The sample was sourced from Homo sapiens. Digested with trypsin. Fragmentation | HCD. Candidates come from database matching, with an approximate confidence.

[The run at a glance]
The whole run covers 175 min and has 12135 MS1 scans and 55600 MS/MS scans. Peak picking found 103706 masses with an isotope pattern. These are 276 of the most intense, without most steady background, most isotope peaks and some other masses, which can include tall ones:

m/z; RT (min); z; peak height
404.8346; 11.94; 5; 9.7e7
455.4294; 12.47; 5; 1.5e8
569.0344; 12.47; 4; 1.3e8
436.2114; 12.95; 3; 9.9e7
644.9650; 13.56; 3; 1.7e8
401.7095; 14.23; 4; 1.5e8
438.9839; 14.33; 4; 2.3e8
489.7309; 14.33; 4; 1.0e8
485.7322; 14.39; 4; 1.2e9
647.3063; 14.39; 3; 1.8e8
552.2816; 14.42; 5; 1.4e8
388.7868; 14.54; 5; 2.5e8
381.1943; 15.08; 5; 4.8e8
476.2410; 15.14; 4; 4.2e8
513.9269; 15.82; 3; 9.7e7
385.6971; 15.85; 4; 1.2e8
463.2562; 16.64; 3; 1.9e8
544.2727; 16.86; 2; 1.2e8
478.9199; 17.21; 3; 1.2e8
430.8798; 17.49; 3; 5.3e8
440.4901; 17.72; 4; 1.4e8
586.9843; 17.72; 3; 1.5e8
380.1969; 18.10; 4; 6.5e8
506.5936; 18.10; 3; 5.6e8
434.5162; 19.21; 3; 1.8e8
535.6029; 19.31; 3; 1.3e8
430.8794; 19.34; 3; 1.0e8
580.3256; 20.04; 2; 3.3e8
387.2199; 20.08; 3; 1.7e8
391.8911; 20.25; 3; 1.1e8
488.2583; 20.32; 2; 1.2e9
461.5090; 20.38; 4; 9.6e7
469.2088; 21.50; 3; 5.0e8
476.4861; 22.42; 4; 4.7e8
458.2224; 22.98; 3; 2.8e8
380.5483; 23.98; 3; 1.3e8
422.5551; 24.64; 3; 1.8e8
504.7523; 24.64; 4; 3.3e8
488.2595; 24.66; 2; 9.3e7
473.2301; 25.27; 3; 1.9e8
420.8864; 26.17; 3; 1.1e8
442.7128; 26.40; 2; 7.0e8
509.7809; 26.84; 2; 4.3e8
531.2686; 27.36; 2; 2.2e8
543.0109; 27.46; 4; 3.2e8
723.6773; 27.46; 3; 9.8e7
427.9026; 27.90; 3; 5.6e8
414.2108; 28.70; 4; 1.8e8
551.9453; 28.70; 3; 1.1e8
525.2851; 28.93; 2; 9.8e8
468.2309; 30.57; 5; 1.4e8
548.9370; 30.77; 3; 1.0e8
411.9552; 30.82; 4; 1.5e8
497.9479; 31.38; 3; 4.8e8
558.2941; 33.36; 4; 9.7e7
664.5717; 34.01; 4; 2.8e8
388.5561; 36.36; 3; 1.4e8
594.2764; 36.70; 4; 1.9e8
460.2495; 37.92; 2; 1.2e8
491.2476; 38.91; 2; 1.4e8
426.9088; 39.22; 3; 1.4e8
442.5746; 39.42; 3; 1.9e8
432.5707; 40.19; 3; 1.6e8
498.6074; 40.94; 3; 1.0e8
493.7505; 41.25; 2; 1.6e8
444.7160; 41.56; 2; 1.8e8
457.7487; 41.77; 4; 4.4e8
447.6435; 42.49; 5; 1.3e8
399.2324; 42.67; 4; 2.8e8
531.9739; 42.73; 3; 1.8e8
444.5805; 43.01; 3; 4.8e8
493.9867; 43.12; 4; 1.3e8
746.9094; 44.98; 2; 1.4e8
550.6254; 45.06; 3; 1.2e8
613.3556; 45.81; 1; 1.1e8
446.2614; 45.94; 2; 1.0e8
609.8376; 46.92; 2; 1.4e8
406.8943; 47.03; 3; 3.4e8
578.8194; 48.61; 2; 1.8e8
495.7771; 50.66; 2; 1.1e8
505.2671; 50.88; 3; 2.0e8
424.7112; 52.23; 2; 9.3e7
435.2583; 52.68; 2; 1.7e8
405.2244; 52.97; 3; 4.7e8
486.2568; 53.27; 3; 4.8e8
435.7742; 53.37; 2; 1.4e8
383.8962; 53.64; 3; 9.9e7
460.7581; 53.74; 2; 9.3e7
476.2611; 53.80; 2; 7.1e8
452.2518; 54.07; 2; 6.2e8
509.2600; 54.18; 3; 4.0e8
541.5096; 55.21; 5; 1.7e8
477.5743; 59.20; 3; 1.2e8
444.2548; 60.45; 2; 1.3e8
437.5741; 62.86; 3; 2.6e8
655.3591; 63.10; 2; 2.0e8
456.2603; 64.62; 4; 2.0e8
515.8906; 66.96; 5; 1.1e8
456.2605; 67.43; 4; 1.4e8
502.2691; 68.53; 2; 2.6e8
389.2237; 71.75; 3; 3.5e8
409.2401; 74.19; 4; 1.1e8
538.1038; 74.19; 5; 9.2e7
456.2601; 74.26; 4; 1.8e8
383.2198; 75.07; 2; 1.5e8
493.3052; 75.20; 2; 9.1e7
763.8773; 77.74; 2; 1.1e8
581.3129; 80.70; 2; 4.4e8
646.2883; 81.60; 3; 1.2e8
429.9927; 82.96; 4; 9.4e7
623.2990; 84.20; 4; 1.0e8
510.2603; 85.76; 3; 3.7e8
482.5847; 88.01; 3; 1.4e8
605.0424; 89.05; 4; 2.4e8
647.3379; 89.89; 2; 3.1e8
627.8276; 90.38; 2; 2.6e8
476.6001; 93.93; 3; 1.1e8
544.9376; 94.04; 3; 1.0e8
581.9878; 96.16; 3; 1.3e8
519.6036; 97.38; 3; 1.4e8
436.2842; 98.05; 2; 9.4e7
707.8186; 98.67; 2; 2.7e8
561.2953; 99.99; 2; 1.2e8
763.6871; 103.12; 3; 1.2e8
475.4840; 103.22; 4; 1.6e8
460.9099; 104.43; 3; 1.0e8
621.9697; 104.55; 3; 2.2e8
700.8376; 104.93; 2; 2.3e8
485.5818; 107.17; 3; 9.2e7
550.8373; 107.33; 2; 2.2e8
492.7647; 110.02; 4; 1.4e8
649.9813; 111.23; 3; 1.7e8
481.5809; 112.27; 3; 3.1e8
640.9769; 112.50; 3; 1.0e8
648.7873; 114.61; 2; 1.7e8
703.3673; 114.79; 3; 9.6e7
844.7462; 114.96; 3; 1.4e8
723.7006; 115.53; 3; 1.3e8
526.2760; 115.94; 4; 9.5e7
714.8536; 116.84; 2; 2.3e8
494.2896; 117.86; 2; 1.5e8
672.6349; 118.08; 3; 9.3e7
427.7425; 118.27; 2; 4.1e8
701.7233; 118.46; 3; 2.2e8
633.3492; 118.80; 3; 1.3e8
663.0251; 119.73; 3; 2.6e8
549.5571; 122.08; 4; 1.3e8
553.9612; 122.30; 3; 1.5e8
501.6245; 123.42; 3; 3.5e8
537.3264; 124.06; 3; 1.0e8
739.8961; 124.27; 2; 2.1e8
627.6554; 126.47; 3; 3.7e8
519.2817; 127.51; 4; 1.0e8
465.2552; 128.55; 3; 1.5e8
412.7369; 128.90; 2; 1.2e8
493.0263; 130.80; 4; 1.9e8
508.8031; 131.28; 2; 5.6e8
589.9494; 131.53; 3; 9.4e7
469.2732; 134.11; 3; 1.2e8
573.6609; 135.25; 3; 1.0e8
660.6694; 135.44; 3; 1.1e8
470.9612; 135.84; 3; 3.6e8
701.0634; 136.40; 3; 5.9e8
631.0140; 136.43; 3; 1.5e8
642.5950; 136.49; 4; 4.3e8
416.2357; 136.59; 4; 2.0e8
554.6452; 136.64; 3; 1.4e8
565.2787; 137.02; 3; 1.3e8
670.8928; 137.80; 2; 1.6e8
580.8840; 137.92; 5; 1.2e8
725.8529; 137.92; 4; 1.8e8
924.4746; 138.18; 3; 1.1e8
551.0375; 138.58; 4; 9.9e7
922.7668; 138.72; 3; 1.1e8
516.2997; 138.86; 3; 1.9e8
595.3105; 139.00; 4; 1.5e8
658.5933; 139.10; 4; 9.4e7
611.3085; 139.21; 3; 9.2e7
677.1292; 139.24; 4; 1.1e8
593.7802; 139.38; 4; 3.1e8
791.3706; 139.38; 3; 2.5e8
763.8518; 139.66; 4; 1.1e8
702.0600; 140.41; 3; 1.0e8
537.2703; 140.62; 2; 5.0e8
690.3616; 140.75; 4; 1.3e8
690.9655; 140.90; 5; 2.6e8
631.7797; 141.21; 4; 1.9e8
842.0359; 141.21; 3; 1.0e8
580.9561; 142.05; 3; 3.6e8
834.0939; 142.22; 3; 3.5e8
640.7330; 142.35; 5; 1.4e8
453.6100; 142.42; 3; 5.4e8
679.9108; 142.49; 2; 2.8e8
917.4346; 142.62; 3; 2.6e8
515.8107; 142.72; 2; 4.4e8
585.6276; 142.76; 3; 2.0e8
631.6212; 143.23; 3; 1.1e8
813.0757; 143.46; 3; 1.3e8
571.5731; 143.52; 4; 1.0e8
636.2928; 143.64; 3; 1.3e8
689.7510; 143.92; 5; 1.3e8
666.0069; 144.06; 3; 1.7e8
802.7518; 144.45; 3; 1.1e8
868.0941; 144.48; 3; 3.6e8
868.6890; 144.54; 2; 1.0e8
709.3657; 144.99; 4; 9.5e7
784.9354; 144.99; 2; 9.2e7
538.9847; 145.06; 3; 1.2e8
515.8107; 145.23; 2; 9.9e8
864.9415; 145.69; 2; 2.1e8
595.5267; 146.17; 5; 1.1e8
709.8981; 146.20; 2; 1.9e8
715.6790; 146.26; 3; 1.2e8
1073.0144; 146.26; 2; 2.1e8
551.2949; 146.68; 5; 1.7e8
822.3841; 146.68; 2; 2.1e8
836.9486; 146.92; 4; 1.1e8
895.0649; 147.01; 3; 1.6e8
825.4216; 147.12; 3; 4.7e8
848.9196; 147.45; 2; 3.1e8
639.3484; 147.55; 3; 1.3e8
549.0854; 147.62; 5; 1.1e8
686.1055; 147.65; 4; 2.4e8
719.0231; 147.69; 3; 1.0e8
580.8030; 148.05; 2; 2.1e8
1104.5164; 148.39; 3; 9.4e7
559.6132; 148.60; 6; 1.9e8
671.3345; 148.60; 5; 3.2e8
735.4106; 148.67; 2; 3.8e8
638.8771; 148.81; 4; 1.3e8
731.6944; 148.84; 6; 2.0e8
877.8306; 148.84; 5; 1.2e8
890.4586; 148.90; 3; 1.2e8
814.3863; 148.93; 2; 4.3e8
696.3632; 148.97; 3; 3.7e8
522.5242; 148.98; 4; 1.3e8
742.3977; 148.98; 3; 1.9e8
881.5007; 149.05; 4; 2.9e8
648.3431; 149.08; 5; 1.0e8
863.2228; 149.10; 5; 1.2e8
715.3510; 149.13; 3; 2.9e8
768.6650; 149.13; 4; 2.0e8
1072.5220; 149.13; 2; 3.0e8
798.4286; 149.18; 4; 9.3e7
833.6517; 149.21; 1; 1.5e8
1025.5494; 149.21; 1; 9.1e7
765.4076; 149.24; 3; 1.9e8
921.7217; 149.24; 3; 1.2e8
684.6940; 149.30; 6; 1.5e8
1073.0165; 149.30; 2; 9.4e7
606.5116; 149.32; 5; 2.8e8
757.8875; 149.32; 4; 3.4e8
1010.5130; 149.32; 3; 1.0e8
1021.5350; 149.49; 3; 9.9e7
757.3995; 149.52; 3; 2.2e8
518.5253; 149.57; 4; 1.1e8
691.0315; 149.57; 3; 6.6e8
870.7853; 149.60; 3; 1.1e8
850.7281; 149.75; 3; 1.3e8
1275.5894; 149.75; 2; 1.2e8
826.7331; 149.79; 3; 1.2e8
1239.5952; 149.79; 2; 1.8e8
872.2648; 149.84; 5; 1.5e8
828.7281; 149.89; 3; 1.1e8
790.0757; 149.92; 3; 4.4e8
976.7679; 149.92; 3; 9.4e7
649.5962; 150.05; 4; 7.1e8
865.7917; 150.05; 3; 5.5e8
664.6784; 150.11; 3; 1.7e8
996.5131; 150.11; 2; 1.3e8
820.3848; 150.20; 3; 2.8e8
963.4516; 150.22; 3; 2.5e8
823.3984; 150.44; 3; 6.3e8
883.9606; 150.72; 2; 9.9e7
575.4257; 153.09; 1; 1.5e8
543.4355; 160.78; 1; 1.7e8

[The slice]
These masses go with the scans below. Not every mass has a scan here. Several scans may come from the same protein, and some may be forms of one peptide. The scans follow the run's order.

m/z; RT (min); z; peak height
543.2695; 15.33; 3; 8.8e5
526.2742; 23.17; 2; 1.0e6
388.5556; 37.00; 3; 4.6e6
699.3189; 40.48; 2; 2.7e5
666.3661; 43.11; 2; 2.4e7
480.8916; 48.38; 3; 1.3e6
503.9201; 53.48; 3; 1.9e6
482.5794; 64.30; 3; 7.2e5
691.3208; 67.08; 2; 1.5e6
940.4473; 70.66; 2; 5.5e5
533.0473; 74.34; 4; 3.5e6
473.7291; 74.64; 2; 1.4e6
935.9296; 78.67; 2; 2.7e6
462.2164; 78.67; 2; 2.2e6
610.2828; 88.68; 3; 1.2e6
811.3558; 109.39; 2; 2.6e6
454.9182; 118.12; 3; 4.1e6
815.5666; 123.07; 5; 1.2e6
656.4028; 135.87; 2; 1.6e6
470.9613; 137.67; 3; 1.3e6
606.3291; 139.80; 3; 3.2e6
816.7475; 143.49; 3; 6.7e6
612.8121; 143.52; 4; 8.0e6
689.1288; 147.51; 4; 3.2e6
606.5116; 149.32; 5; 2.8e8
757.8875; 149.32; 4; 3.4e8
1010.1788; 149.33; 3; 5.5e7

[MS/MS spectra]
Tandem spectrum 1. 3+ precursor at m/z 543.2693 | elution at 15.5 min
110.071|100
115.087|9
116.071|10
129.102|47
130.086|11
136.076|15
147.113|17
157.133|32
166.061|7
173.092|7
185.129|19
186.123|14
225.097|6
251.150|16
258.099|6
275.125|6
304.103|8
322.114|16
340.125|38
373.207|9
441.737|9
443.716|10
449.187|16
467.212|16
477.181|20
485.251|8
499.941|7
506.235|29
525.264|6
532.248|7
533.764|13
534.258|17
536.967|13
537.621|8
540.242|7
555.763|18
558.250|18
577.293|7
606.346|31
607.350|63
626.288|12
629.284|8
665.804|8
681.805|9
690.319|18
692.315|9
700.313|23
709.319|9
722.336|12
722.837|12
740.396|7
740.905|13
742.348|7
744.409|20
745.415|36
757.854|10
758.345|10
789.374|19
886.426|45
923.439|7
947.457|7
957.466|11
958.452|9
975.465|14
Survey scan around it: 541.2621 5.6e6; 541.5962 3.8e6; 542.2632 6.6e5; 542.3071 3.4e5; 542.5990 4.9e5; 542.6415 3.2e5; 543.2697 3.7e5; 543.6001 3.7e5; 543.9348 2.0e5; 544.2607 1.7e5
Assignment: LADGEGKAPPN(+0.98)GNTTGK
Match probability: 98%
Lower-ranked matches: none
From: FERM and PDZ domain-containing protein 4 (FRMPD4, Q14CM0)
Annotated peaks:
147.113,y1
577.293,y6
692.315,y7
789.374,y8
886.426,y9
443.716,y9(2+)
957.466,y10
722.336,y15(2+)
757.854,y16(2+)
185.129,b2
129.102,y1-H2O
130.086,y1-NH3
186.123,y2-H2O
157.133,a2
722.837,y15(2+) iso1

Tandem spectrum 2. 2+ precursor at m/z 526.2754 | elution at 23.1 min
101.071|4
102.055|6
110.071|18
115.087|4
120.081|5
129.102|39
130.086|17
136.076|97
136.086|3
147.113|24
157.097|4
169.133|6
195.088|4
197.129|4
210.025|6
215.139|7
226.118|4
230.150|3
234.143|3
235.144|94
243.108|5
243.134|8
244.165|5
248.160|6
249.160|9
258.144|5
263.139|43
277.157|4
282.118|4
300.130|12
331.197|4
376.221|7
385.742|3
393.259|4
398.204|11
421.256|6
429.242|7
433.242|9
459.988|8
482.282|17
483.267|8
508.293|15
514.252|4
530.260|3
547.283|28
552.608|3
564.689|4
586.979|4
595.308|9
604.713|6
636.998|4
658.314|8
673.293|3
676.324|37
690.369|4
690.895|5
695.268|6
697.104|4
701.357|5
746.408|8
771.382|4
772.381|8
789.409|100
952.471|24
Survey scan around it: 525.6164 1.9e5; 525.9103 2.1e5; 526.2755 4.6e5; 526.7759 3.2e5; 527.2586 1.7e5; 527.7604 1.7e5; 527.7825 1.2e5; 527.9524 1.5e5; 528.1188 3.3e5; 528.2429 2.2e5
Assignment: VYLENGQTK
Match probability: 99%
Lower-ranked matches: none
From: FERM and PDZ domain-containing protein 4 (FRMPD4, Q14CM0)
Annotated peaks:
147.113,y1
248.160,y2
433.242,y4
547.283,y5
789.409,y7
952.471,y8
263.139,b2
376.221,b3
676.324,b6
129.102,y1-H2O
130.086,y1-NH3
230.150,y2-H2O
530.260,y5-NH3
772.381,y7-NH3
658.314,b6-H2O
235.144,a2
215.139,internal-LE-CO
243.134,internal-LE
249.160,internal-YL-CO
277.157,internal-YL
300.130,internal-NGQ
101.071,imm. Q
102.055,imm. E
136.076,imm. Y

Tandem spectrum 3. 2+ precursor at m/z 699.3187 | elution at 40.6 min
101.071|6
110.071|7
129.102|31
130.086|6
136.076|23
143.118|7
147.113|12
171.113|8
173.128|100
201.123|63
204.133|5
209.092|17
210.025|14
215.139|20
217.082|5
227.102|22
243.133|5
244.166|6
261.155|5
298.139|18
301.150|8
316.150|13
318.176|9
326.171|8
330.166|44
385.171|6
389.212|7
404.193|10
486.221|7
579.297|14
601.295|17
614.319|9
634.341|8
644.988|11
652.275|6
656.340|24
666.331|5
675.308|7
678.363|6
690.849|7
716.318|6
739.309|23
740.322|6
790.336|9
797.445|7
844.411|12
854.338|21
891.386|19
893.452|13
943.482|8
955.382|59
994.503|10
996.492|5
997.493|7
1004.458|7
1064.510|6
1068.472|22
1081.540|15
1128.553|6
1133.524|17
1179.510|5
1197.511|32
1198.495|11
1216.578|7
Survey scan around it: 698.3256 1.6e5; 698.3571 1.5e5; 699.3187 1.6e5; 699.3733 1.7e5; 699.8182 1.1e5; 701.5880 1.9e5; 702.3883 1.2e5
Assignment: TVEITDSTM(+15.99)C(+57.02)PK
Match probability: 99%
Lower-ranked matches: none
From: FERM and PDZ domain-containing protein 4 (FRMPD4, Q14CM0)
Annotated peaks:
147.113,y1
244.166,y2
404.193,y3
652.275,y5
739.309,y6
854.338,y7
955.382,y8
1068.472,y9
1197.511,y10
201.123,b2
330.166,b3
129.102,y1-H2O
130.086,y1-NH3
675.308,y6-CH4SO
790.336,y7-CH4SO
891.386,y8-CH4SO
1179.510,y10-H2O
173.128,a2
215.139,internal-IT
217.082,internal-TD
243.133,internal-EI

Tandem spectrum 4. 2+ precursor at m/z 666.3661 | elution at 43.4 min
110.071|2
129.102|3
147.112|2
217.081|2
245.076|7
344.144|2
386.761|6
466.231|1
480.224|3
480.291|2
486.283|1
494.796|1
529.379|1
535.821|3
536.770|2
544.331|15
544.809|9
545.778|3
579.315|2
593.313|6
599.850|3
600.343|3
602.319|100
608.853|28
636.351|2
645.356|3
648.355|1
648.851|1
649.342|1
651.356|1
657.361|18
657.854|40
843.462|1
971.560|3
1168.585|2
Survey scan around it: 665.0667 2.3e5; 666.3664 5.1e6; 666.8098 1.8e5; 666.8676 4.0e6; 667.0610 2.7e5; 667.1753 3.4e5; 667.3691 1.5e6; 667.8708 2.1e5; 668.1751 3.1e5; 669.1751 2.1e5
Assignment: DEVSESRRLLK
Match probability: 99%
Lower-ranked matches: none
From: Neurofilament light polypeptide (NEFL, P07196)
Annotated peaks:
147.112,y1
529.379,y4
386.761,y6(2+)
494.796,y8(2+)
544.331,y9(2+)
608.853,y10(2+)
245.076,b2
344.144,b3
480.224,b8(2+)
536.770,b9(2+)
593.313,b10(2+)
129.102,y1-H2O
971.560,y8-NH3
486.283,y8-NH3(2+)
535.821,y9-NH3(2+)
599.850,y10-H2O(2+)
600.343,y10-NH3(2+)
1168.585,b10-NH3
217.081,a2
657.361,prec-H2O(2+)
657.854,prec-NH3(2+)

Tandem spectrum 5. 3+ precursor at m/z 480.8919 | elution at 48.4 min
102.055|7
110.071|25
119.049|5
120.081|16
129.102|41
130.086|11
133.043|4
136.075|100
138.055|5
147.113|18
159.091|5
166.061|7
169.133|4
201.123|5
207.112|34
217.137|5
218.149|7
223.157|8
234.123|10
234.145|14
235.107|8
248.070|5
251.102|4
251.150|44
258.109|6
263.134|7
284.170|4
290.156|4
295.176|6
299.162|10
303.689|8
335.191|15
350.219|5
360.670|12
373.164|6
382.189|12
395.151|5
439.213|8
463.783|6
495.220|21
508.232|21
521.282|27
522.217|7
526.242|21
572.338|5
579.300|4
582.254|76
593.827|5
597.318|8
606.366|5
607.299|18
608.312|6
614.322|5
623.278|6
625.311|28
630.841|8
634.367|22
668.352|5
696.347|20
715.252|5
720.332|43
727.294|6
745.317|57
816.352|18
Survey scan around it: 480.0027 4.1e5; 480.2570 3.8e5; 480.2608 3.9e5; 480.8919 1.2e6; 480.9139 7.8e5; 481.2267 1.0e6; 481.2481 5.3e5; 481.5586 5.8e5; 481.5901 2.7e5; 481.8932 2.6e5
Assignment: LHMGSVAYSC(+57.02)TSK
Match probability: 99%
Lower-ranked matches: none
From: FERM and PDZ domain-containing protein 4 (FRMPD4, Q14CM0)
Annotated peaks:
147.113,y1
234.145,y2
335.191,y3
495.220,y4
582.254,y5
745.317,y6
373.164,y6(2+)
816.352,y7
251.150,b2
382.189,b3
439.213,b4
526.242,b5
625.311,b6
696.347,b7
129.102,y1-H2O
130.086,y1-NH3
508.232,b5-H2O
607.299,b6-H2O
223.157,a2
597.318,a6
668.352,a7
207.112,internal-AY-CO
235.107,internal-AY
248.070,internal-SC(+57.02)
251.102,internal-YS
110.071,imm. H
133.043,imm. C(cam)
136.075,imm. Y
Probably mixed in: LHVGNISPTC(+57.02)TNK [z=3] - b3 350.219, b5 521.282, y5 623.278, b6 634.367, y6 720.332

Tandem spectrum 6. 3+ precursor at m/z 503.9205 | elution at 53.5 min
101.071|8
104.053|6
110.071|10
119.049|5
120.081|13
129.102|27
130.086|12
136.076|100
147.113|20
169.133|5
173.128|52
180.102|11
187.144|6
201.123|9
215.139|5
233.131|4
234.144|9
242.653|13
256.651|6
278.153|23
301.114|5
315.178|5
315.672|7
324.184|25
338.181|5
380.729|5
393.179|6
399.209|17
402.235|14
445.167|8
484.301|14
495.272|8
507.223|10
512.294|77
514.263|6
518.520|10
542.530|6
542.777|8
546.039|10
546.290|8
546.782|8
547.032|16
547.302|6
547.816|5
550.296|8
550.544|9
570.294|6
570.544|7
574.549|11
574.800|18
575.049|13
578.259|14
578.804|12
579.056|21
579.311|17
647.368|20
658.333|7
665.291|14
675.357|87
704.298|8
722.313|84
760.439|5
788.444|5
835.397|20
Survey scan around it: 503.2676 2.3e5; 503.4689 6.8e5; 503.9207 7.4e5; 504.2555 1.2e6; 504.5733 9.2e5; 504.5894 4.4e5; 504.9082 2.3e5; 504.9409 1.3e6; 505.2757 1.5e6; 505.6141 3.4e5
Assignment: QRNLYIGSANDMK
Match probability: 99%
Lower-ranked matches: none
From: FERM and PDZ domain-containing protein 4 (FRMPD4, Q14CM0)
Annotated peaks:
147.113,y1
278.153,y2
393.179,y3
507.223,y4
578.259,y5
665.291,y6
722.313,y7
835.397,y8
399.209,b3
512.294,b4
256.651,b4(2+)
675.357,b5
338.181,b5(2+)
788.444,b6
129.102,y1-H2O
130.086,y1-NH3
704.298,y7-H2O
495.272,b4-NH3
658.333,b5-NH3
101.071,a1
484.301,a4
301.114,internal-AND
547.302,internal-RNLY
104.053,imm. M
136.076,imm. Y

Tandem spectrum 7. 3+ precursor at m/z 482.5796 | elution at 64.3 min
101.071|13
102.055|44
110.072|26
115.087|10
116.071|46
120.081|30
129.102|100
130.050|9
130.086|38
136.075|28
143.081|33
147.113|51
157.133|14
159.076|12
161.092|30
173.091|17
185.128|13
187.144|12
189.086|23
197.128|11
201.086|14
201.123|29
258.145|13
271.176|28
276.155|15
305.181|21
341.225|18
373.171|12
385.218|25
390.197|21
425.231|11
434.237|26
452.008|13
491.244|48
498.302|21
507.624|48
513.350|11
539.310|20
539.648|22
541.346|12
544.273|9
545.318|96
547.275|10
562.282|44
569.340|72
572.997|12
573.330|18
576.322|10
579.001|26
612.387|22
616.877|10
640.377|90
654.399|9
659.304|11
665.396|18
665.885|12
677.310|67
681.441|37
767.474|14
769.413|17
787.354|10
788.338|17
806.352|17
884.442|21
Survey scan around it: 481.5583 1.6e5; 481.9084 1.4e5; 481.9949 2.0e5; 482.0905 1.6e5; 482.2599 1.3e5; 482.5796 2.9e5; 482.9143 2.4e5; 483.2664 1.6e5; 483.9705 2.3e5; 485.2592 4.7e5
Assignment: DLRLAAEDATNEK
Match probability: 99%
Lower-ranked matches: none
From: Neurofilament light polypeptide (NEFL, P07196)
Annotated peaks:
147.113,y1
276.155,y2
390.197,y3
491.244,y4
562.282,y5
677.310,y6
806.352,y7
385.218,b3
498.302,b4
569.340,b5
640.377,b6
769.413,b7
884.442,b8
129.102,y1-H2O
130.086,y1-NH3
258.145,y2-H2O
373.171,y3-NH3
544.273,y5-H2O
659.304,y6-H2O
788.338,y7-H2O
201.123,a2
541.346,a5
102.055,imm. E

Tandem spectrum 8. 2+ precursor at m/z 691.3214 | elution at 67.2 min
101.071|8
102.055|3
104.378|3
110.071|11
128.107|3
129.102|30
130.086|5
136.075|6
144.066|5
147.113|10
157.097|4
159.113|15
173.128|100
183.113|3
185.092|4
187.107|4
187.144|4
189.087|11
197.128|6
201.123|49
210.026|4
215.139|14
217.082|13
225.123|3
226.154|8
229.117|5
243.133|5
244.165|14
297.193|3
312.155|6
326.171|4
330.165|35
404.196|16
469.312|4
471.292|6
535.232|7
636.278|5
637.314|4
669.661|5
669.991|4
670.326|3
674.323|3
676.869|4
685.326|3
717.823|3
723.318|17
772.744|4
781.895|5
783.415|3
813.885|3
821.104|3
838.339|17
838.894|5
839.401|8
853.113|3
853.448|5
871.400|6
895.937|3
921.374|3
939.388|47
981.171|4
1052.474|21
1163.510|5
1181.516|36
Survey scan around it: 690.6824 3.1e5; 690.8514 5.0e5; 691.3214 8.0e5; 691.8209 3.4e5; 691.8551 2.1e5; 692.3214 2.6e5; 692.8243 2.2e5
Relative to scan 3, this peptide measures about 15.99 Da lighter. Shared peaks include that scan's b2, b3, y1, y2 and y3. Shifted by that mass: that scan's y5 to 636.278, y6 to 723.318, y7 to 838.339, y8 to 939.388, y9 to 1052.474.
Assignment: TVEITDSTMC(+57.02)PK
Match probability: 99%
Lower-ranked matches: none
From: FERM and PDZ domain-containing protein 4 (FRMPD4, Q14CM0)
Annotated peaks:
147.113,y1
244.165,y2
404.196,y3
535.232,y4
636.278,y5
723.318,y6
838.339,y7
939.388,y8
1052.474,y9
1181.516,y10
201.123,b2
330.165,b3
129.102,y1-H2O
130.086,y1-NH3
226.154,y2-H2O
921.374,y8-H2O
1163.510,y10-H2O
183.113,b2-H2O
312.155,b3-H2O
173.128,a2
187.144,internal-IT-CO
189.087,internal-ST
197.128,internal-IT-H2O
215.139,internal-IT
217.082,internal-TD
225.123,internal-EI-H2O
229.117,internal-VE
243.133,internal-EI
102.055,imm. E

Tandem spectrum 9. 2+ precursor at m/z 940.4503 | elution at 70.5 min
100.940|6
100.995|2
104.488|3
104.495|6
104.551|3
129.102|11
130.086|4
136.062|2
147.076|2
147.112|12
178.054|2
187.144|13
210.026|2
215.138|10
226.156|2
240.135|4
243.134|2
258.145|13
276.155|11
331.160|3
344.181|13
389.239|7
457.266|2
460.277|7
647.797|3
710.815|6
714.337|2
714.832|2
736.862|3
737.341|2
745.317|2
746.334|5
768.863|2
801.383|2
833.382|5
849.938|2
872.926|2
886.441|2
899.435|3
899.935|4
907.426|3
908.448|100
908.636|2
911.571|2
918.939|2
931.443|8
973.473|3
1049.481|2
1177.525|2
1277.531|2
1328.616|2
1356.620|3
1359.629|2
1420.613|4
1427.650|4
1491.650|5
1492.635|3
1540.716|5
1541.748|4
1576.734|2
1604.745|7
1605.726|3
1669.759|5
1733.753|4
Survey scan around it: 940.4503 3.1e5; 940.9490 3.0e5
Assignment: TLEIEAC(+57.02)RGM(+15.99)NEALEK
Match probability: 99%
Lower-ranked matches: none
From: Neurofilament light polypeptide (NEFL, P07196)
Annotated peaks:
147.112,y1
276.155,y2
389.239,y3
460.277,y4
907.426,y8
647.797,y11(2+)
768.863,y13(2+)
833.382,y14(2+)
215.138,b2
344.181,b3
457.266,b4
973.473,b8
1177.525,b10
1420.613,b12
710.815,b12(2+)
1491.650,b13
746.334,b13(2+)
1604.745,b14
1733.753,b15
129.102,y1-H2O
130.086,y1-NH3
258.145,y2-H2O
1359.629,y12-CH4SO
736.862,y13-CH4SO(2+)
801.383,y14-CH4SO(2+)
1356.620,b12-CH4SO
1427.650,b13-CH4SO
187.144,a2
908.448,prec-CH4SO(2+)
931.443,prec-H2O(2+)
243.134,internal-LE

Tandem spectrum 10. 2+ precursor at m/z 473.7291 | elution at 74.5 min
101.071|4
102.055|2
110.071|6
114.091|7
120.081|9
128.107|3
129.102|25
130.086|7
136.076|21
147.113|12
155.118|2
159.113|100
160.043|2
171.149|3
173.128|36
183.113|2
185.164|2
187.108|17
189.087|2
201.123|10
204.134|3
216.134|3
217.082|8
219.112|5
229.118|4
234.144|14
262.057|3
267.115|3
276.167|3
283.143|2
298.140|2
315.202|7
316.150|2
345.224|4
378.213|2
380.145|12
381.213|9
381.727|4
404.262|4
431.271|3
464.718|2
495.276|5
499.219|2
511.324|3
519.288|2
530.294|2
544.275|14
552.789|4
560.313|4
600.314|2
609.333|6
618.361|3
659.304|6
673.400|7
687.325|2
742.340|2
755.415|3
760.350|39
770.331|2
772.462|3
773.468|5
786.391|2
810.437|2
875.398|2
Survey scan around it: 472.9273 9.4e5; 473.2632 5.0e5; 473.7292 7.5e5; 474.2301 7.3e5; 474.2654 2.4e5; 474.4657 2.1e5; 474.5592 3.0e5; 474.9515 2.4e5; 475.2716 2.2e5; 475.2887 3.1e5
Assignment: SVTDYFSK
Match probability: 99%
Lower-ranked matches: none
From: FERM and PDZ domain-containing protein 4 (FRMPD4, Q14CM0)
Annotated peaks:
147.113,y1
234.144,y2
381.213,y3
544.275,y4
659.304,y5
760.350,y6
187.108,b2
129.102,y1-H2O
130.086,y1-NH3
216.134,y2-H2O
742.340,y6-H2O
159.113,a2
173.128,internal-VT-CO
183.113,internal-VT-H2O
189.087,internal-TD-CO
201.123,internal-VT
217.082,internal-TD
298.140,internal-VTD-H2O
316.150,internal-VTD
380.145,internal-TDY
120.081,imm. F
136.076,imm. Y

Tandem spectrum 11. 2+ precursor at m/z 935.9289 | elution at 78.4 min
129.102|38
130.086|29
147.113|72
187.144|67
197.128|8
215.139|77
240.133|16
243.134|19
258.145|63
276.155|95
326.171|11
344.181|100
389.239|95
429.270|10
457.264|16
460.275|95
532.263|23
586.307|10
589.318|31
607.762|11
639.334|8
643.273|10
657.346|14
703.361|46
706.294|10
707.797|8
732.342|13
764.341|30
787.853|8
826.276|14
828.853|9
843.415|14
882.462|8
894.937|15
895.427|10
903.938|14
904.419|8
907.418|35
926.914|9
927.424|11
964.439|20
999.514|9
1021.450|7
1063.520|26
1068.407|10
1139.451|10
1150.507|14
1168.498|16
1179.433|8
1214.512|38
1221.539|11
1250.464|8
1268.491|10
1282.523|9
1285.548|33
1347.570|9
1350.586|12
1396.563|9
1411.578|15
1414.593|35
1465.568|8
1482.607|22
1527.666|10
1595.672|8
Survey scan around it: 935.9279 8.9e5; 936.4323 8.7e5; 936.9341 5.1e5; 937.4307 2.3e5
Relative to scan 9, the neutral mass is about 9.04 Da lighter. Recurring here: that scan's b2, b3, b4, y1, y2, y3, y4 and y8. Shifted by that mass, divided by the ion's charge: that scan's b8 to 964.439, b10 to 1168.498, b12 to 1411.578, b12(2+) to 706.294, b13 to 1482.607.
Assignment: TLEIEAC(+47.98)RGM(+15.99)NEALEK
Match probability: 90%
Lower-ranked matches: none
From: Neurofilament light polypeptide (NEFL, P07196)
Annotated peaks:
147.113,y1
276.155,y2
389.239,y3
460.275,y4
589.318,y5
703.361,y6
907.418,y8
1063.520,y9
532.263,y9(2+)
1214.512,y10
607.762,y10(2+)
1285.548,y11
643.273,y11(2+)
1414.593,y12
707.797,y12(2+)
1527.666,y13
764.341,y13(2+)
215.139,b2
344.181,b3
457.264,b4
586.307,b5
657.346,b6
964.439,b8
1021.450,b9
1168.498,b10
1411.578,b12
706.294,b12(2+)
1482.607,b13
129.102,y1-H2O
130.086,y1-NH3
258.145,y2-H2O
843.415,y8-CH4SO
999.514,y9-CH4SO
1150.507,y10-CH4SO
1350.586,y12-CH4SO
732.342,y13-CH4SO(2+)
197.128,b2-H2O
326.171,b3-H2O
639.334,b6-H2O
187.144,a2
429.270,a4
926.914,prec-H2O(2+)
243.134,internal-LE
927.424,prec-H2O(2+) iso1

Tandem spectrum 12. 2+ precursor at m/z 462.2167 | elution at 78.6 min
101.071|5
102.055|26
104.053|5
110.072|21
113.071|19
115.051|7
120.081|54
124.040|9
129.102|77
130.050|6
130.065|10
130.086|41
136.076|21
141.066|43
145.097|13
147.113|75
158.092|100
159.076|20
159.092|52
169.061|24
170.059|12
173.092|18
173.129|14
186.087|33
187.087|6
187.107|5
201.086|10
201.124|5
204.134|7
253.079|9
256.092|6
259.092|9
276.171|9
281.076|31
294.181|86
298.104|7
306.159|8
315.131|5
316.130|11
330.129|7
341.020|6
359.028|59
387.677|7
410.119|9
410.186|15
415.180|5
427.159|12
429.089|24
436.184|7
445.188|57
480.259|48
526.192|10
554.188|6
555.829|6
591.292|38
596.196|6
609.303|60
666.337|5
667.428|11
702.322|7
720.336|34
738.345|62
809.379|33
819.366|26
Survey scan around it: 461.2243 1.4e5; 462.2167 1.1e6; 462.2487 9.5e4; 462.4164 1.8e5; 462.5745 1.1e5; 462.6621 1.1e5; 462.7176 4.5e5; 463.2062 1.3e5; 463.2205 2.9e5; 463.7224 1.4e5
Assignment: NAEEWFK
Match probability: 99%
Lower-ranked matches: none
From: Neurofilament light polypeptide (NEFL, P07196)
Annotated peaks:
147.113,y1
294.181,y2
480.259,y3
609.303,y4
738.345,y5
809.379,y6
186.087,b2
315.131,b3
129.102,y1-H2O
130.086,y1-NH3
276.171,y2-H2O
591.292,y4-H2O
720.336,y5-H2O
169.061,b2-NH3
298.104,b3-NH3
158.092,a2
173.092,internal-AE-CO
201.086,internal-AE
259.092,internal-EE
316.130,internal-EW
330.129,internal-AEE
102.055,imm. E
120.081,imm. F
159.092,imm. W

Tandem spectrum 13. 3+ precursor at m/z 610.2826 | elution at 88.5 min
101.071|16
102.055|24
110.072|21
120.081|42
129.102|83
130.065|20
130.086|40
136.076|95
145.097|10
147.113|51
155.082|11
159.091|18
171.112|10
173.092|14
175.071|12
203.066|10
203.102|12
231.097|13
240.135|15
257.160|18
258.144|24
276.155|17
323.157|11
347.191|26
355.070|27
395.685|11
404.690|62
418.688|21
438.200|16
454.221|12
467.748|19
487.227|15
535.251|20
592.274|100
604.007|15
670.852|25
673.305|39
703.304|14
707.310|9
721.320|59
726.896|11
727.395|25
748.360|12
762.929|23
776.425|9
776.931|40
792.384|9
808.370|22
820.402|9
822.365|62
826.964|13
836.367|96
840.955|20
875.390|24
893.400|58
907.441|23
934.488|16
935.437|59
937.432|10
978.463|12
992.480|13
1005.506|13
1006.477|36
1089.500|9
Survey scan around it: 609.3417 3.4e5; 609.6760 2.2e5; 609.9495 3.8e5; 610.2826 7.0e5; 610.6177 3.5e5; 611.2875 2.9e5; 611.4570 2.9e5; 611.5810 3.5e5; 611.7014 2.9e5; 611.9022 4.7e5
Assignment: DSQRWYVATEGGMAEK selected as M+1
Match probability: 99%
Lower-ranked matches: none
From: FERM and PDZ domain-containing protein 4 (FRMPD4, Q14CM0)
Annotated peaks:
147.113,y1
276.155,y2
347.191,y3
535.251,y5
592.274,y6
721.320,y7
822.365,y8
893.400,y9
992.480,y10
203.066,b2
487.227,b4
673.305,b5
836.367,b6
418.688,b6(2+)
935.437,b7
1006.477,b8
129.102,y1-H2O
130.086,y1-NH3
258.144,y2-H2O
703.304,y7-H2O
875.390,y9-H2O
438.200,y9-H2O(2+)
1089.500,b9-H2O
175.071,a2
808.370,a6
907.441,a7
145.097,internal-AT-CO
155.082,internal-AT-H2O
171.112,internal-VA
173.092,internal-AT
203.102,internal-TE-CO
231.097,internal-TE
101.071,imm. Q
102.055,imm. E
136.076,imm. Y
159.091,imm. W

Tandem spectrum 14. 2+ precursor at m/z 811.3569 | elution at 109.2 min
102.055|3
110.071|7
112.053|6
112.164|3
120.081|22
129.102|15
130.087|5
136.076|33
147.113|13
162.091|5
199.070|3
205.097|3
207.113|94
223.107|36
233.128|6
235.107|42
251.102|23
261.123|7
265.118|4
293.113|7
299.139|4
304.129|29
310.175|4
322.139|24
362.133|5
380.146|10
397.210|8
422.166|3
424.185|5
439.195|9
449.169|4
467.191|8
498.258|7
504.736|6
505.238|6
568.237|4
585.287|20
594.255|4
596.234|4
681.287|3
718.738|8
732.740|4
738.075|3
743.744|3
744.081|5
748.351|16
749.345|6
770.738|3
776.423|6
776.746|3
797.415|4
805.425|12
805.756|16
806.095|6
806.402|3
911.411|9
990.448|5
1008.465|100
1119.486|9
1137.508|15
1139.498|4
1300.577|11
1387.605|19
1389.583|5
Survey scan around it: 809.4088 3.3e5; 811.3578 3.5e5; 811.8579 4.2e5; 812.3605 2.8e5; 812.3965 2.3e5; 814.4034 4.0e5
Assignment: SFSYEPYYSTSYK
Match probability: 99%
Lower-ranked matches: none
From: Neurofilament light polypeptide (NEFL, P07196)
Annotated peaks:
147.113,y1
310.175,y2
397.210,y3
498.258,y4
585.287,y5
748.351,y6
911.411,y7
1008.465,y8
504.736,y8(2+)
1137.508,y9
1300.577,y10
1387.605,y11
235.107,b2
322.139,b3
129.102,y1-H2O
130.087,y1-NH3
990.448,y8-H2O
304.129,b3-H2O
467.191,b4-H2O
596.234,b5-H2O
207.113,a2
223.107,internal-SY-CO
233.128,internal-PY-CO
251.102,internal-SY
261.123,internal-PY
265.118,internal-YE-CO
293.113,internal-YE
362.133,internal-SYE-H2O
380.146,internal-SYE
424.185,internal-PYY
102.055,imm. E
120.081,imm. F
136.076,imm. Y
505.238,y8(2+) iso1

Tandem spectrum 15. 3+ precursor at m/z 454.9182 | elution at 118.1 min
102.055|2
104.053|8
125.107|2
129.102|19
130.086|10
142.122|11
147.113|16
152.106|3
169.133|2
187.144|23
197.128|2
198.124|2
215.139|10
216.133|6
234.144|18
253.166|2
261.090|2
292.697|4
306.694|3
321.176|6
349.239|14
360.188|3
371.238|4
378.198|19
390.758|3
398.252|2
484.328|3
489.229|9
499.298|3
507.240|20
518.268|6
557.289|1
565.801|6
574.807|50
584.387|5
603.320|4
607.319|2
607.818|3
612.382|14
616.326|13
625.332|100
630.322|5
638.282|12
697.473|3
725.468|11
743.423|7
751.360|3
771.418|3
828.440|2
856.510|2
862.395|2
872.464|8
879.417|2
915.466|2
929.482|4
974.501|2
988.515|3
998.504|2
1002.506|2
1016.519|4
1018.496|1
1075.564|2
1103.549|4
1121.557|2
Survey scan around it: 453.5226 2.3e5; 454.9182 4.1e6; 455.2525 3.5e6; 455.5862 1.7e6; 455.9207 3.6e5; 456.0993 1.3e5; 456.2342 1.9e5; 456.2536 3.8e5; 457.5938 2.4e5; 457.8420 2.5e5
Assignment: ITLRQLMEGSSK
Match probability: 99%
Lower-ranked matches: none
From: 3-hydroxyisobutyryl-CoA hydrolase, mitochondrial (HIBCH, Q6NVY1)
Annotated peaks:
147.113,y1
234.144,y2
321.176,y3
378.198,y4
507.240,y5
638.282,y6
751.360,y7
879.417,y8
518.268,y9(2+)
574.807,y10(2+)
625.332,y11(2+)
215.139,b2
484.328,b4
612.382,b5
306.694,b5(2+)
725.468,b6
856.510,b7
129.102,y1-H2O
130.086,y1-NH3
216.133,y2-H2O
360.188,y4-H2O
489.229,y5-H2O
862.395,y8-NH3
1018.496,y9-NH3
565.801,y10-H2O(2+)
616.326,y11-H2O(2+)
197.128,b2-H2O
187.144,a2
584.387,a5
697.473,a6
261.090,internal-ME
371.238,internal-TLR
398.252,internal-LRQ
499.298,internal-TLRQ
102.055,imm. E
104.053,imm. M

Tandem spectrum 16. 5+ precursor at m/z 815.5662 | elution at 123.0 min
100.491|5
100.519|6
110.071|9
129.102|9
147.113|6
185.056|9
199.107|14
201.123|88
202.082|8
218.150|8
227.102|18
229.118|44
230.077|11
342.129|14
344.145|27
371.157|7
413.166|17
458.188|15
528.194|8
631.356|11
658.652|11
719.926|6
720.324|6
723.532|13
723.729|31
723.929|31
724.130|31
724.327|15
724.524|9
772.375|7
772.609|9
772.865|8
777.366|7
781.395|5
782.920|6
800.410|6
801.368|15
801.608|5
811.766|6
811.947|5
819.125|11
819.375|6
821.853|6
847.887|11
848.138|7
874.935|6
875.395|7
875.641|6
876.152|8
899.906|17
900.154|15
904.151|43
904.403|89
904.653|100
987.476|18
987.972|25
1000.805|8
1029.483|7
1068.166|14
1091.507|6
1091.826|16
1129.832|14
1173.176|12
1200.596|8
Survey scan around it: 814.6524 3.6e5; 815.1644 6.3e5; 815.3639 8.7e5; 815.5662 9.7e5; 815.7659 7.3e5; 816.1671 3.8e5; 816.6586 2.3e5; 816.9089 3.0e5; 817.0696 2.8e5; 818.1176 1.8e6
Assignment: DLDNPEDADSSTC(+57.02)DHPSKLPEADESVARLC(+57.02)DYHLAK selected as M+3
Match probability: 90%
Lower-ranked matches: none
From: FERM and PDZ domain-containing protein 4 (FRMPD4, Q14CM0)
Annotated peaks:
147.113,y1
218.150,y2
631.356,y5
781.395,y13(2+)
987.476,y17(2+)
658.652,y17(3+)
800.410,y21(3+)
1029.483,y27(3+)
1091.507,y29(3+)
229.118,b2
344.145,b3
458.188,b4
129.102,y1-H2O
201.123,a2
342.129,internal-PED
413.166,internal-PEDA
528.194,internal-PEDAD
110.071,imm. H
987.972,y17(2+) iso1

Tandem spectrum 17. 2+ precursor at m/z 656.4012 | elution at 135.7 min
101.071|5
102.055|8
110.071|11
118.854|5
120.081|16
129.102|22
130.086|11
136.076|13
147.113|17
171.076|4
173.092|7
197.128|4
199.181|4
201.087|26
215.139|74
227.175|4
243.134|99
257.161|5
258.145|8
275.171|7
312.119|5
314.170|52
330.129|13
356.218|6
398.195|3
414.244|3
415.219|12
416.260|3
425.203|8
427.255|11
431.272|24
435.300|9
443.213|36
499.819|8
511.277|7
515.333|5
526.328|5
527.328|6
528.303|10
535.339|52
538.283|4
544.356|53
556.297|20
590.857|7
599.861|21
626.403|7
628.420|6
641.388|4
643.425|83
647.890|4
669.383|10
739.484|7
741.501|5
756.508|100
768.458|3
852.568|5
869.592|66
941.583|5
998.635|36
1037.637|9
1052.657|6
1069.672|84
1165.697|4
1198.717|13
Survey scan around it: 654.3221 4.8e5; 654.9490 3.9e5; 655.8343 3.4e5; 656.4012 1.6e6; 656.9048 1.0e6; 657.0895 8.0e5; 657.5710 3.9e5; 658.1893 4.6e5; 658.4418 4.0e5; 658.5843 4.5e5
Assignment: LEAELLVLRQK
Match probability: 99%
Lower-ranked matches: none
From: Neurofilament light polypeptide (NEFL, P07196)
Annotated peaks:
147.113,y1
275.171,y2
431.272,y3
544.356,y4
643.425,y5
756.508,y6
869.592,y7
435.300,y7(2+)
998.635,y8
499.819,y8(2+)
1069.672,y9
535.339,y9(2+)
1198.717,y10
599.861,y10(2+)
243.134,b2
314.170,b3
443.213,b4
556.297,b5
669.383,b6
1037.637,b9
1165.697,b10
129.102,y1-H2O
130.086,y1-NH3
257.161,y2-H2O
258.145,y2-NH3
414.244,y3-NH3
527.328,y4-NH3
626.403,y5-NH3
739.484,y6-NH3
852.568,y7-NH3
590.857,y10-H2O(2+)
425.203,b4-H2O
538.283,b5-H2O
215.139,a2
415.219,a4
528.303,a5
641.388,a6
647.890,prec-NH3(2+)
173.092,internal-EA-CO
199.181,internal-LL-CO
201.087,internal-EA
227.175,internal-LL
312.119,internal-EAE-H2O
330.129,internal-EAE
356.218,internal-ELL
427.255,internal-AELL
101.071,imm. Q
102.055,imm. E

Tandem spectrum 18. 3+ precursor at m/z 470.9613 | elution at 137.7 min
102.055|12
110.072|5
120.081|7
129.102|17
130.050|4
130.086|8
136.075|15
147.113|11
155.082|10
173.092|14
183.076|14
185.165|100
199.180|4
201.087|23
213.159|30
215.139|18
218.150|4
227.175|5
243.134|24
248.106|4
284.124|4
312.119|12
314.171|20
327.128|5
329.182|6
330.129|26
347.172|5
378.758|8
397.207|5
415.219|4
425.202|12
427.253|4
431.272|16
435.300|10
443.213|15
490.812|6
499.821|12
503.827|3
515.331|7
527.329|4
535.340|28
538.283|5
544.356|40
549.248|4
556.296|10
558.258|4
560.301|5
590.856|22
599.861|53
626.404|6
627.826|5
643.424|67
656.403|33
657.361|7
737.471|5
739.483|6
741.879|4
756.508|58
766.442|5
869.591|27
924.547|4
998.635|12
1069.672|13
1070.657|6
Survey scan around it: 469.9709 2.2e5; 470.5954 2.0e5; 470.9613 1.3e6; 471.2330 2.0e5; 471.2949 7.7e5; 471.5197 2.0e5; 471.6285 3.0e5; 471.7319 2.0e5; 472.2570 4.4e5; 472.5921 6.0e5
Against scan 17, this peptide measures about 99.07 Da heavier. The peaks in common include that scan's y6, y7, y7(2+), y8, y8(2+), y9, y9(2+) and y10(2+).
Assignment: VLEAELLVLRQK
Match probability: 99%
Lower-ranked matches: none
From: Neurofilament light polypeptide (NEFL, P07196)
Annotated peaks:
147.113,y1
431.272,y3
544.356,y4
643.424,y5
756.508,y6
378.758,y6(2+)
869.591,y7
435.300,y7(2+)
998.635,y8
499.821,y8(2+)
1069.672,y9
535.340,y9(2+)
599.861,y10(2+)
656.403,y11(2+)
213.159,b2
129.102,y1-H2O
130.086,y1-NH3
527.329,y4-NH3
626.404,y5-NH3
739.483,y6-NH3
490.812,y8-H2O(2+)
590.856,y10-H2O(2+)
185.165,a2
173.092,internal-EA-CO
183.076,internal-EA-H2O
199.180,internal-LL-CO
201.087,internal-EA
215.139,internal-LE-CO
227.175,internal-LL
243.134,internal-LE
312.119,internal-EAE-H2O
314.171,internal-LEA
330.129,internal-EAE
427.253,internal-AELL
443.213,internal-LEAE
102.055,imm. E

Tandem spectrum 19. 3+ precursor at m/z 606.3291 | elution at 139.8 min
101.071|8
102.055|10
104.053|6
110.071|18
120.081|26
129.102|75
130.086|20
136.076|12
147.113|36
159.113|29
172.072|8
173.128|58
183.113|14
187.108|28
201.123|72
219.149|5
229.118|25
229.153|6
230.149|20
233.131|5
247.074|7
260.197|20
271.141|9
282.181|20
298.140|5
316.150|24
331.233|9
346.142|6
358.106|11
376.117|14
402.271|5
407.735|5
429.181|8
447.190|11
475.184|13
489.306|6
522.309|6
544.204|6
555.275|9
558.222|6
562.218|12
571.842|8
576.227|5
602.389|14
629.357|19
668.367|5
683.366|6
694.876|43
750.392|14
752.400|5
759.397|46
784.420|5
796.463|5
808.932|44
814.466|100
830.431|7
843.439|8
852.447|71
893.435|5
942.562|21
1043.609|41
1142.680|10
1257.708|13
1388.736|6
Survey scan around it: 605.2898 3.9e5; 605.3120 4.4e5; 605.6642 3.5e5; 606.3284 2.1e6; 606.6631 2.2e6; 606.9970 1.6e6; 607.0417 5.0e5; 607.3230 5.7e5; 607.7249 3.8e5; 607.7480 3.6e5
Assignment: ISVEMDVTKPDLSAALK
Match probability: 99%
Lower-ranked matches: none
From: Neurofilament light polypeptide (NEFL, P07196)
Annotated peaks:
147.113,y1
260.197,y2
331.233,y3
402.271,y4
489.306,y5
602.389,y6
814.466,y8
407.735,y8(2+)
942.562,y9
1043.609,y10
522.309,y10(2+)
1142.680,y11
571.842,y11(2+)
1257.708,y12
629.357,y12(2+)
1388.736,y13
694.876,y13(2+)
759.397,y14(2+)
808.932,y15(2+)
852.447,y16(2+)
201.123,b2
129.102,y1-H2O
130.086,y1-NH3
796.463,y8-H2O
750.392,y14-H2O(2+)
843.439,y16-H2O(2+)
183.113,b2-H2O
282.181,b3-H2O
173.128,a2
159.113,internal-SV-CO
187.108,internal-SV
229.118,internal-VE
230.149,internal-TK
247.074,internal-MD
298.140,internal-SVE-H2O
316.150,internal-SVE
346.142,internal-MDV
358.106,internal-EMD-H2O
376.117,internal-EMD
447.190,internal-SVEM
475.184,internal-VEMD
555.275,internal-PDLSAA
102.055,imm. E
104.053,imm. M

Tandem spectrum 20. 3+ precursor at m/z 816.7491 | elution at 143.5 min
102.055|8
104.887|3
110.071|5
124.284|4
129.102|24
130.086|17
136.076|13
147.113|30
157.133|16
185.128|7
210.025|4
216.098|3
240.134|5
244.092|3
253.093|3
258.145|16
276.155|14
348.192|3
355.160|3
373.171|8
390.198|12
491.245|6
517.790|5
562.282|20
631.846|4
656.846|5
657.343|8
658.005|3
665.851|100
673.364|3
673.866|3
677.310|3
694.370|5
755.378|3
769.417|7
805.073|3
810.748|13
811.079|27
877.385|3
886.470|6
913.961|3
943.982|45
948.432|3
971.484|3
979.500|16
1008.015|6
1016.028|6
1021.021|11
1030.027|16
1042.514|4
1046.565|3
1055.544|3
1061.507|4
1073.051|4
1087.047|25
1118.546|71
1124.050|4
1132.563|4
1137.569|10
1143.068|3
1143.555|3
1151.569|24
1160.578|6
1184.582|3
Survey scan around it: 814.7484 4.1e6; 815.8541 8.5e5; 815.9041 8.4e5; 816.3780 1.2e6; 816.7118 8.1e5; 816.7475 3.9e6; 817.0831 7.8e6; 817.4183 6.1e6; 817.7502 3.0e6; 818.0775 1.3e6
Relative to scan 7, this peptide measures about 1002.51 Da heavier. The peaks in common include that scan's y1, y2, y3, y4, y5 and y6.
Assignment: ALYEQEIRDLRLAAEDATNEK
Match probability: 98%
Lower-ranked matches: none
From: Neurofilament light polypeptide (NEFL, P07196)
Annotated peaks:
147.113,y1
276.155,y2
390.198,y3
491.245,y4
562.282,y5
677.310,y6
877.385,y8
948.432,y9
1061.507,y10
665.851,y12(2+)
1132.563,y19(2+)
755.378,y19(3+)
185.128,b2
348.192,b3
1118.546,b9
694.370,b11(2+)
886.470,b15(2+)
943.982,b16(2+)
979.500,b17(2+)
1030.027,b18(2+)
1087.047,b19(2+)
1151.569,b20(2+)
129.102,y1-H2O
130.086,y1-NH3
258.145,y2-H2O
373.171,y3-NH3
656.846,y12-H2O(2+)
657.343,y12-NH3(2+)
913.961,y16-NH3(2+)
1042.514,y18-NH3(2+)
1124.050,y19-NH3(2+)
1021.021,b18-H2O(2+)
157.133,a2
810.748,prec-H2O(3+)
811.079,prec-NH3(3+)
216.098,internal-TN
244.092,internal-NE
102.055,imm. E
136.076,imm. Y

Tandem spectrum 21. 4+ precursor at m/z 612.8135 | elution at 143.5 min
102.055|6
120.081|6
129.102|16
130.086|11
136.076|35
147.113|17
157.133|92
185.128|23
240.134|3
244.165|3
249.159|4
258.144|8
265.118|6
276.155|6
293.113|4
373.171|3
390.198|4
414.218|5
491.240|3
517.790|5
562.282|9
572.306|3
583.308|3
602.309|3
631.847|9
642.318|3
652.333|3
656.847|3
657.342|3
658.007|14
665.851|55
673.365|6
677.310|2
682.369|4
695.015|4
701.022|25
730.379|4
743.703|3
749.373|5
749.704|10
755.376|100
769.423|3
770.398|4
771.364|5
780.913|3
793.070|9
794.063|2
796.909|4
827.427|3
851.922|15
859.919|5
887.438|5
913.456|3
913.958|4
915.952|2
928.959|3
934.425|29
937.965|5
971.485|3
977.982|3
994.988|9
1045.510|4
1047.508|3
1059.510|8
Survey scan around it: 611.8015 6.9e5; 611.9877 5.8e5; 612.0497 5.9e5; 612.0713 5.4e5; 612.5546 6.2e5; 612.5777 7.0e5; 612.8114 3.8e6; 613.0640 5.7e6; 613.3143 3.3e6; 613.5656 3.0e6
Same neutral mass as scan 20, at another charge and at about the same time. The peaks in common include scan 20's b2, y1, y2, y3, y5, y6, y12(2+) and y19(3+).
Assignment: ALYEQEIRDLRLAAEDATNEK
Match probability: 99%
Lower-ranked matches: none
From: Neurofilament light polypeptide (NEFL, P07196)
Annotated peaks:
147.113,y1
276.155,y2
390.198,y3
562.282,y5
677.310,y6
665.851,y12(2+)
572.306,y15(3+)
658.007,y17(3+)
701.022,y18(3+)
755.376,y19(3+)
793.070,y20(3+)
185.128,b2
129.102,y1-H2O
130.086,y1-NH3
258.144,y2-H2O
373.171,y3-NH3
656.847,y12-H2O(2+)
657.342,y12-NH3(2+)
913.958,y16-NH3(2+)
157.133,a2
265.118,internal-YE-CO
293.113,internal-YE
102.055,imm. E
136.076,imm. Y

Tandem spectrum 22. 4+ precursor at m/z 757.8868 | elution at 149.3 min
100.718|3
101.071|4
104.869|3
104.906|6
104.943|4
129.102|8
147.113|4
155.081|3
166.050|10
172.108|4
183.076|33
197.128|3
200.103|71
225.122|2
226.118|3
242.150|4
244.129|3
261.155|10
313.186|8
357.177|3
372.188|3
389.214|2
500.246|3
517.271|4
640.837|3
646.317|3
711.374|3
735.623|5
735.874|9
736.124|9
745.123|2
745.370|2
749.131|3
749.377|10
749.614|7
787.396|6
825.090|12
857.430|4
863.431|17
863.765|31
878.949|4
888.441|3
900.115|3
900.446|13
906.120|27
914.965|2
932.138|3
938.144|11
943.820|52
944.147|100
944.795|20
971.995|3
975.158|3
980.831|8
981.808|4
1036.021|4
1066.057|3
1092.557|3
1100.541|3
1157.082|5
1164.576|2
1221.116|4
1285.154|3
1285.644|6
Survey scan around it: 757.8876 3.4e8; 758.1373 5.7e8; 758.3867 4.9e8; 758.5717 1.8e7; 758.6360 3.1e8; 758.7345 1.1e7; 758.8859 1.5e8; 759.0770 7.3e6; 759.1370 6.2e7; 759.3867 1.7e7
Assignment: AQLQDLNDRFASFIERVHELEQQNK
Match probability: 99%
Lower-ranked matches: none
From: Neurofilament light polypeptide (NEFL, P07196)
Annotated peaks:
147.113,y1
261.155,y2
389.214,y3
517.271,y4
646.317,y5
888.441,y7
640.837,y10(2+)
878.949,y14(2+)
1066.057,y17(2+)
749.377,y18(3+)
787.396,y19(3+)
825.090,y20(3+)
863.431,y21(3+)
906.120,y22(3+)
943.820,y23(3+)
200.103,b2
313.186,b3
129.102,y1-H2O
244.129,y2-NH3
372.188,y3-NH3
500.246,y4-NH3
1285.644,y21-H2O(2+)
183.076,b2-NH3
172.108,a2
242.150,internal-QL
357.177,internal-LQD
101.071,imm. Q
863.765,y21(3+) iso1
944.147,y23(3+) iso1

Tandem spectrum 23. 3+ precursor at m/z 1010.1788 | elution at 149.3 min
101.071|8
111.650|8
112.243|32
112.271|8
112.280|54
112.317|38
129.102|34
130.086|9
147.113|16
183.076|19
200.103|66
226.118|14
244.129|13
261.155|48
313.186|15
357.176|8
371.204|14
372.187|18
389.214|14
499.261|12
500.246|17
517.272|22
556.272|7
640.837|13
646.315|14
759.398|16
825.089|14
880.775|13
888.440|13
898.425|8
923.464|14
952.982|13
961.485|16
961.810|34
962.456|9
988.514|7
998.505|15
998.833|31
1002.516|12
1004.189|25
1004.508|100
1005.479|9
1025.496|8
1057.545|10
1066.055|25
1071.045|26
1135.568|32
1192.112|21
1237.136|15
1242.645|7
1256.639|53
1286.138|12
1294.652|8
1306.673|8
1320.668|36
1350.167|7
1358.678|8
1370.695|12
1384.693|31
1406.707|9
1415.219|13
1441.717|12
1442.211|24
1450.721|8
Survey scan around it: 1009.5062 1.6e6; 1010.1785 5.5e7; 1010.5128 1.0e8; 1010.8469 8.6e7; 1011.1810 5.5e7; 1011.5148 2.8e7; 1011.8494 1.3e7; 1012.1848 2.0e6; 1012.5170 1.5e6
Same neutral mass as scan 22, at another charge and at about the same time. Shared peaks include scan 22's y1, y2, y3, y4, y5, y7, y10(2+) and y17(2+).
Assignment: AQLQDLNDRFASFIERVHELEQQNK
Match probability: 99%
Lower-ranked matches: none
From: Neurofilament light polypeptide (NEFL, P07196)
Annotated peaks:
147.113,y1
261.155,y2
389.214,y3
517.272,y4
646.315,y5
759.398,y6
888.440,y7
1025.496,y8
640.837,y10(2+)
1066.055,y17(2+)
1237.136,y20(2+)
1294.652,y21(2+)
1358.678,y22(2+)
1415.219,y23(2+)
200.103,b2
313.186,b3
556.272,b5
898.425,b8
952.982,b16(2+)
1002.516,b17(2+)
1071.045,b18(2+)
1135.568,b19(2+)
1192.112,b20(2+)
1256.639,b21(2+)
1320.668,b22(2+)
1384.693,b23(2+)
1441.717,b24(2+)
129.102,y1-H2O
130.086,y1-NH3
244.129,y2-NH3
371.204,y3-H2O
372.187,y3-NH3
499.261,y4-H2O
500.246,y4-NH3
1057.545,y17-NH3(2+)
1286.138,y21-NH3(2+)
1350.167,y22-NH3(2+)
1406.707,y23-NH3(2+)
183.076,b2-NH3
1004.508,prec-NH3(3+)
357.176,internal-LQD
101.071,imm. Q
1442.211,b24(2+) iso1

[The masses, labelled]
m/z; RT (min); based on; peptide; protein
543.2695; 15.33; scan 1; LADGEGKAPPN(+0.98)GNTTGK; FRMPD4
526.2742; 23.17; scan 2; VYLENGQTK; FRMPD4
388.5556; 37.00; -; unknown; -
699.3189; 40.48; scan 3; TVEITDSTM(+15.99)C(+57.02)PK; FRMPD4
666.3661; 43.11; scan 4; DEVSESRRLLK; NEFL
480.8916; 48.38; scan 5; LHMGSVAYSC(+57.02)TSK; FRMPD4
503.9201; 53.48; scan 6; QRNLYIGSANDMK; FRMPD4
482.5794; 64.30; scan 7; DLRLAAEDATNEK; NEFL
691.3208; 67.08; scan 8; TVEITDSTMC(+57.02)PK; FRMPD4
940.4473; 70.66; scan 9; TLEIEAC(+57.02)RGM(+15.99)NEALEK; NEFL
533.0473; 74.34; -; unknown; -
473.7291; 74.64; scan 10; SVTDYFSK; FRMPD4
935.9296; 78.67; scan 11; TLEIEAC(+47.98)RGM(+15.99)NEALEK; NEFL
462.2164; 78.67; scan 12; NAEEWFK; NEFL
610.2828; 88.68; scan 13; DSQRWYVATEGGMAEK selected as M+1; FRMPD4
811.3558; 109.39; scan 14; SFSYEPYYSTSYK; NEFL
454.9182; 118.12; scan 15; ITLRQLMEGSSK; HIBCH
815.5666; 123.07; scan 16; DLDNPEDADSSTC(+57.02)DHPSKLPEADESVARLC(+57.02)DYHLAK selected as M+3; FRMPD4
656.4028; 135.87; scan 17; LEAELLVLRQK; NEFL
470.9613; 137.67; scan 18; VLEAELLVLRQK; NEFL
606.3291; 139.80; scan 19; ISVEMDVTKPDLSAALK; NEFL
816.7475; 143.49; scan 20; ALYEQEIRDLRLAAEDATNEK; NEFL
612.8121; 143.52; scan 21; ALYEQEIRDLRLAAEDATNEK; NEFL
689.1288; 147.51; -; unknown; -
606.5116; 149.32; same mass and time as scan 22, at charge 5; AQLQDLNDRFASFIERVHELEQQNK; NEFL
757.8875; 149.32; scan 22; AQLQDLNDRFASFIERVHELEQQNK; NEFL
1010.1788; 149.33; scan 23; AQLQDLNDRFASFIERVHELEQQNK; NEFL

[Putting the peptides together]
- Scans 1, 2, 3, 5, 6, 8, 10, 13 and 16: 8 peptides of FERM and PDZ domain-containing protein 4 (FRMPD4, Q14CM0). These scans cover residues 208-216, 579-590, 685-697, 1006-1026, 1031-1047, 1089-1104 and 1162-1197 of its 1322 residues.
- Scans 4, 7, 9, 11, 12, 14, 17, 18, 19, 20, 21, 22 and 23: 10 peptides of Neurofilament light polypeptide (NEFL, P07196). These scans cover residues 3-15, 92-128, 137-157, 243-259, 275-281, 303-313 and 316-331 of its 543 residues.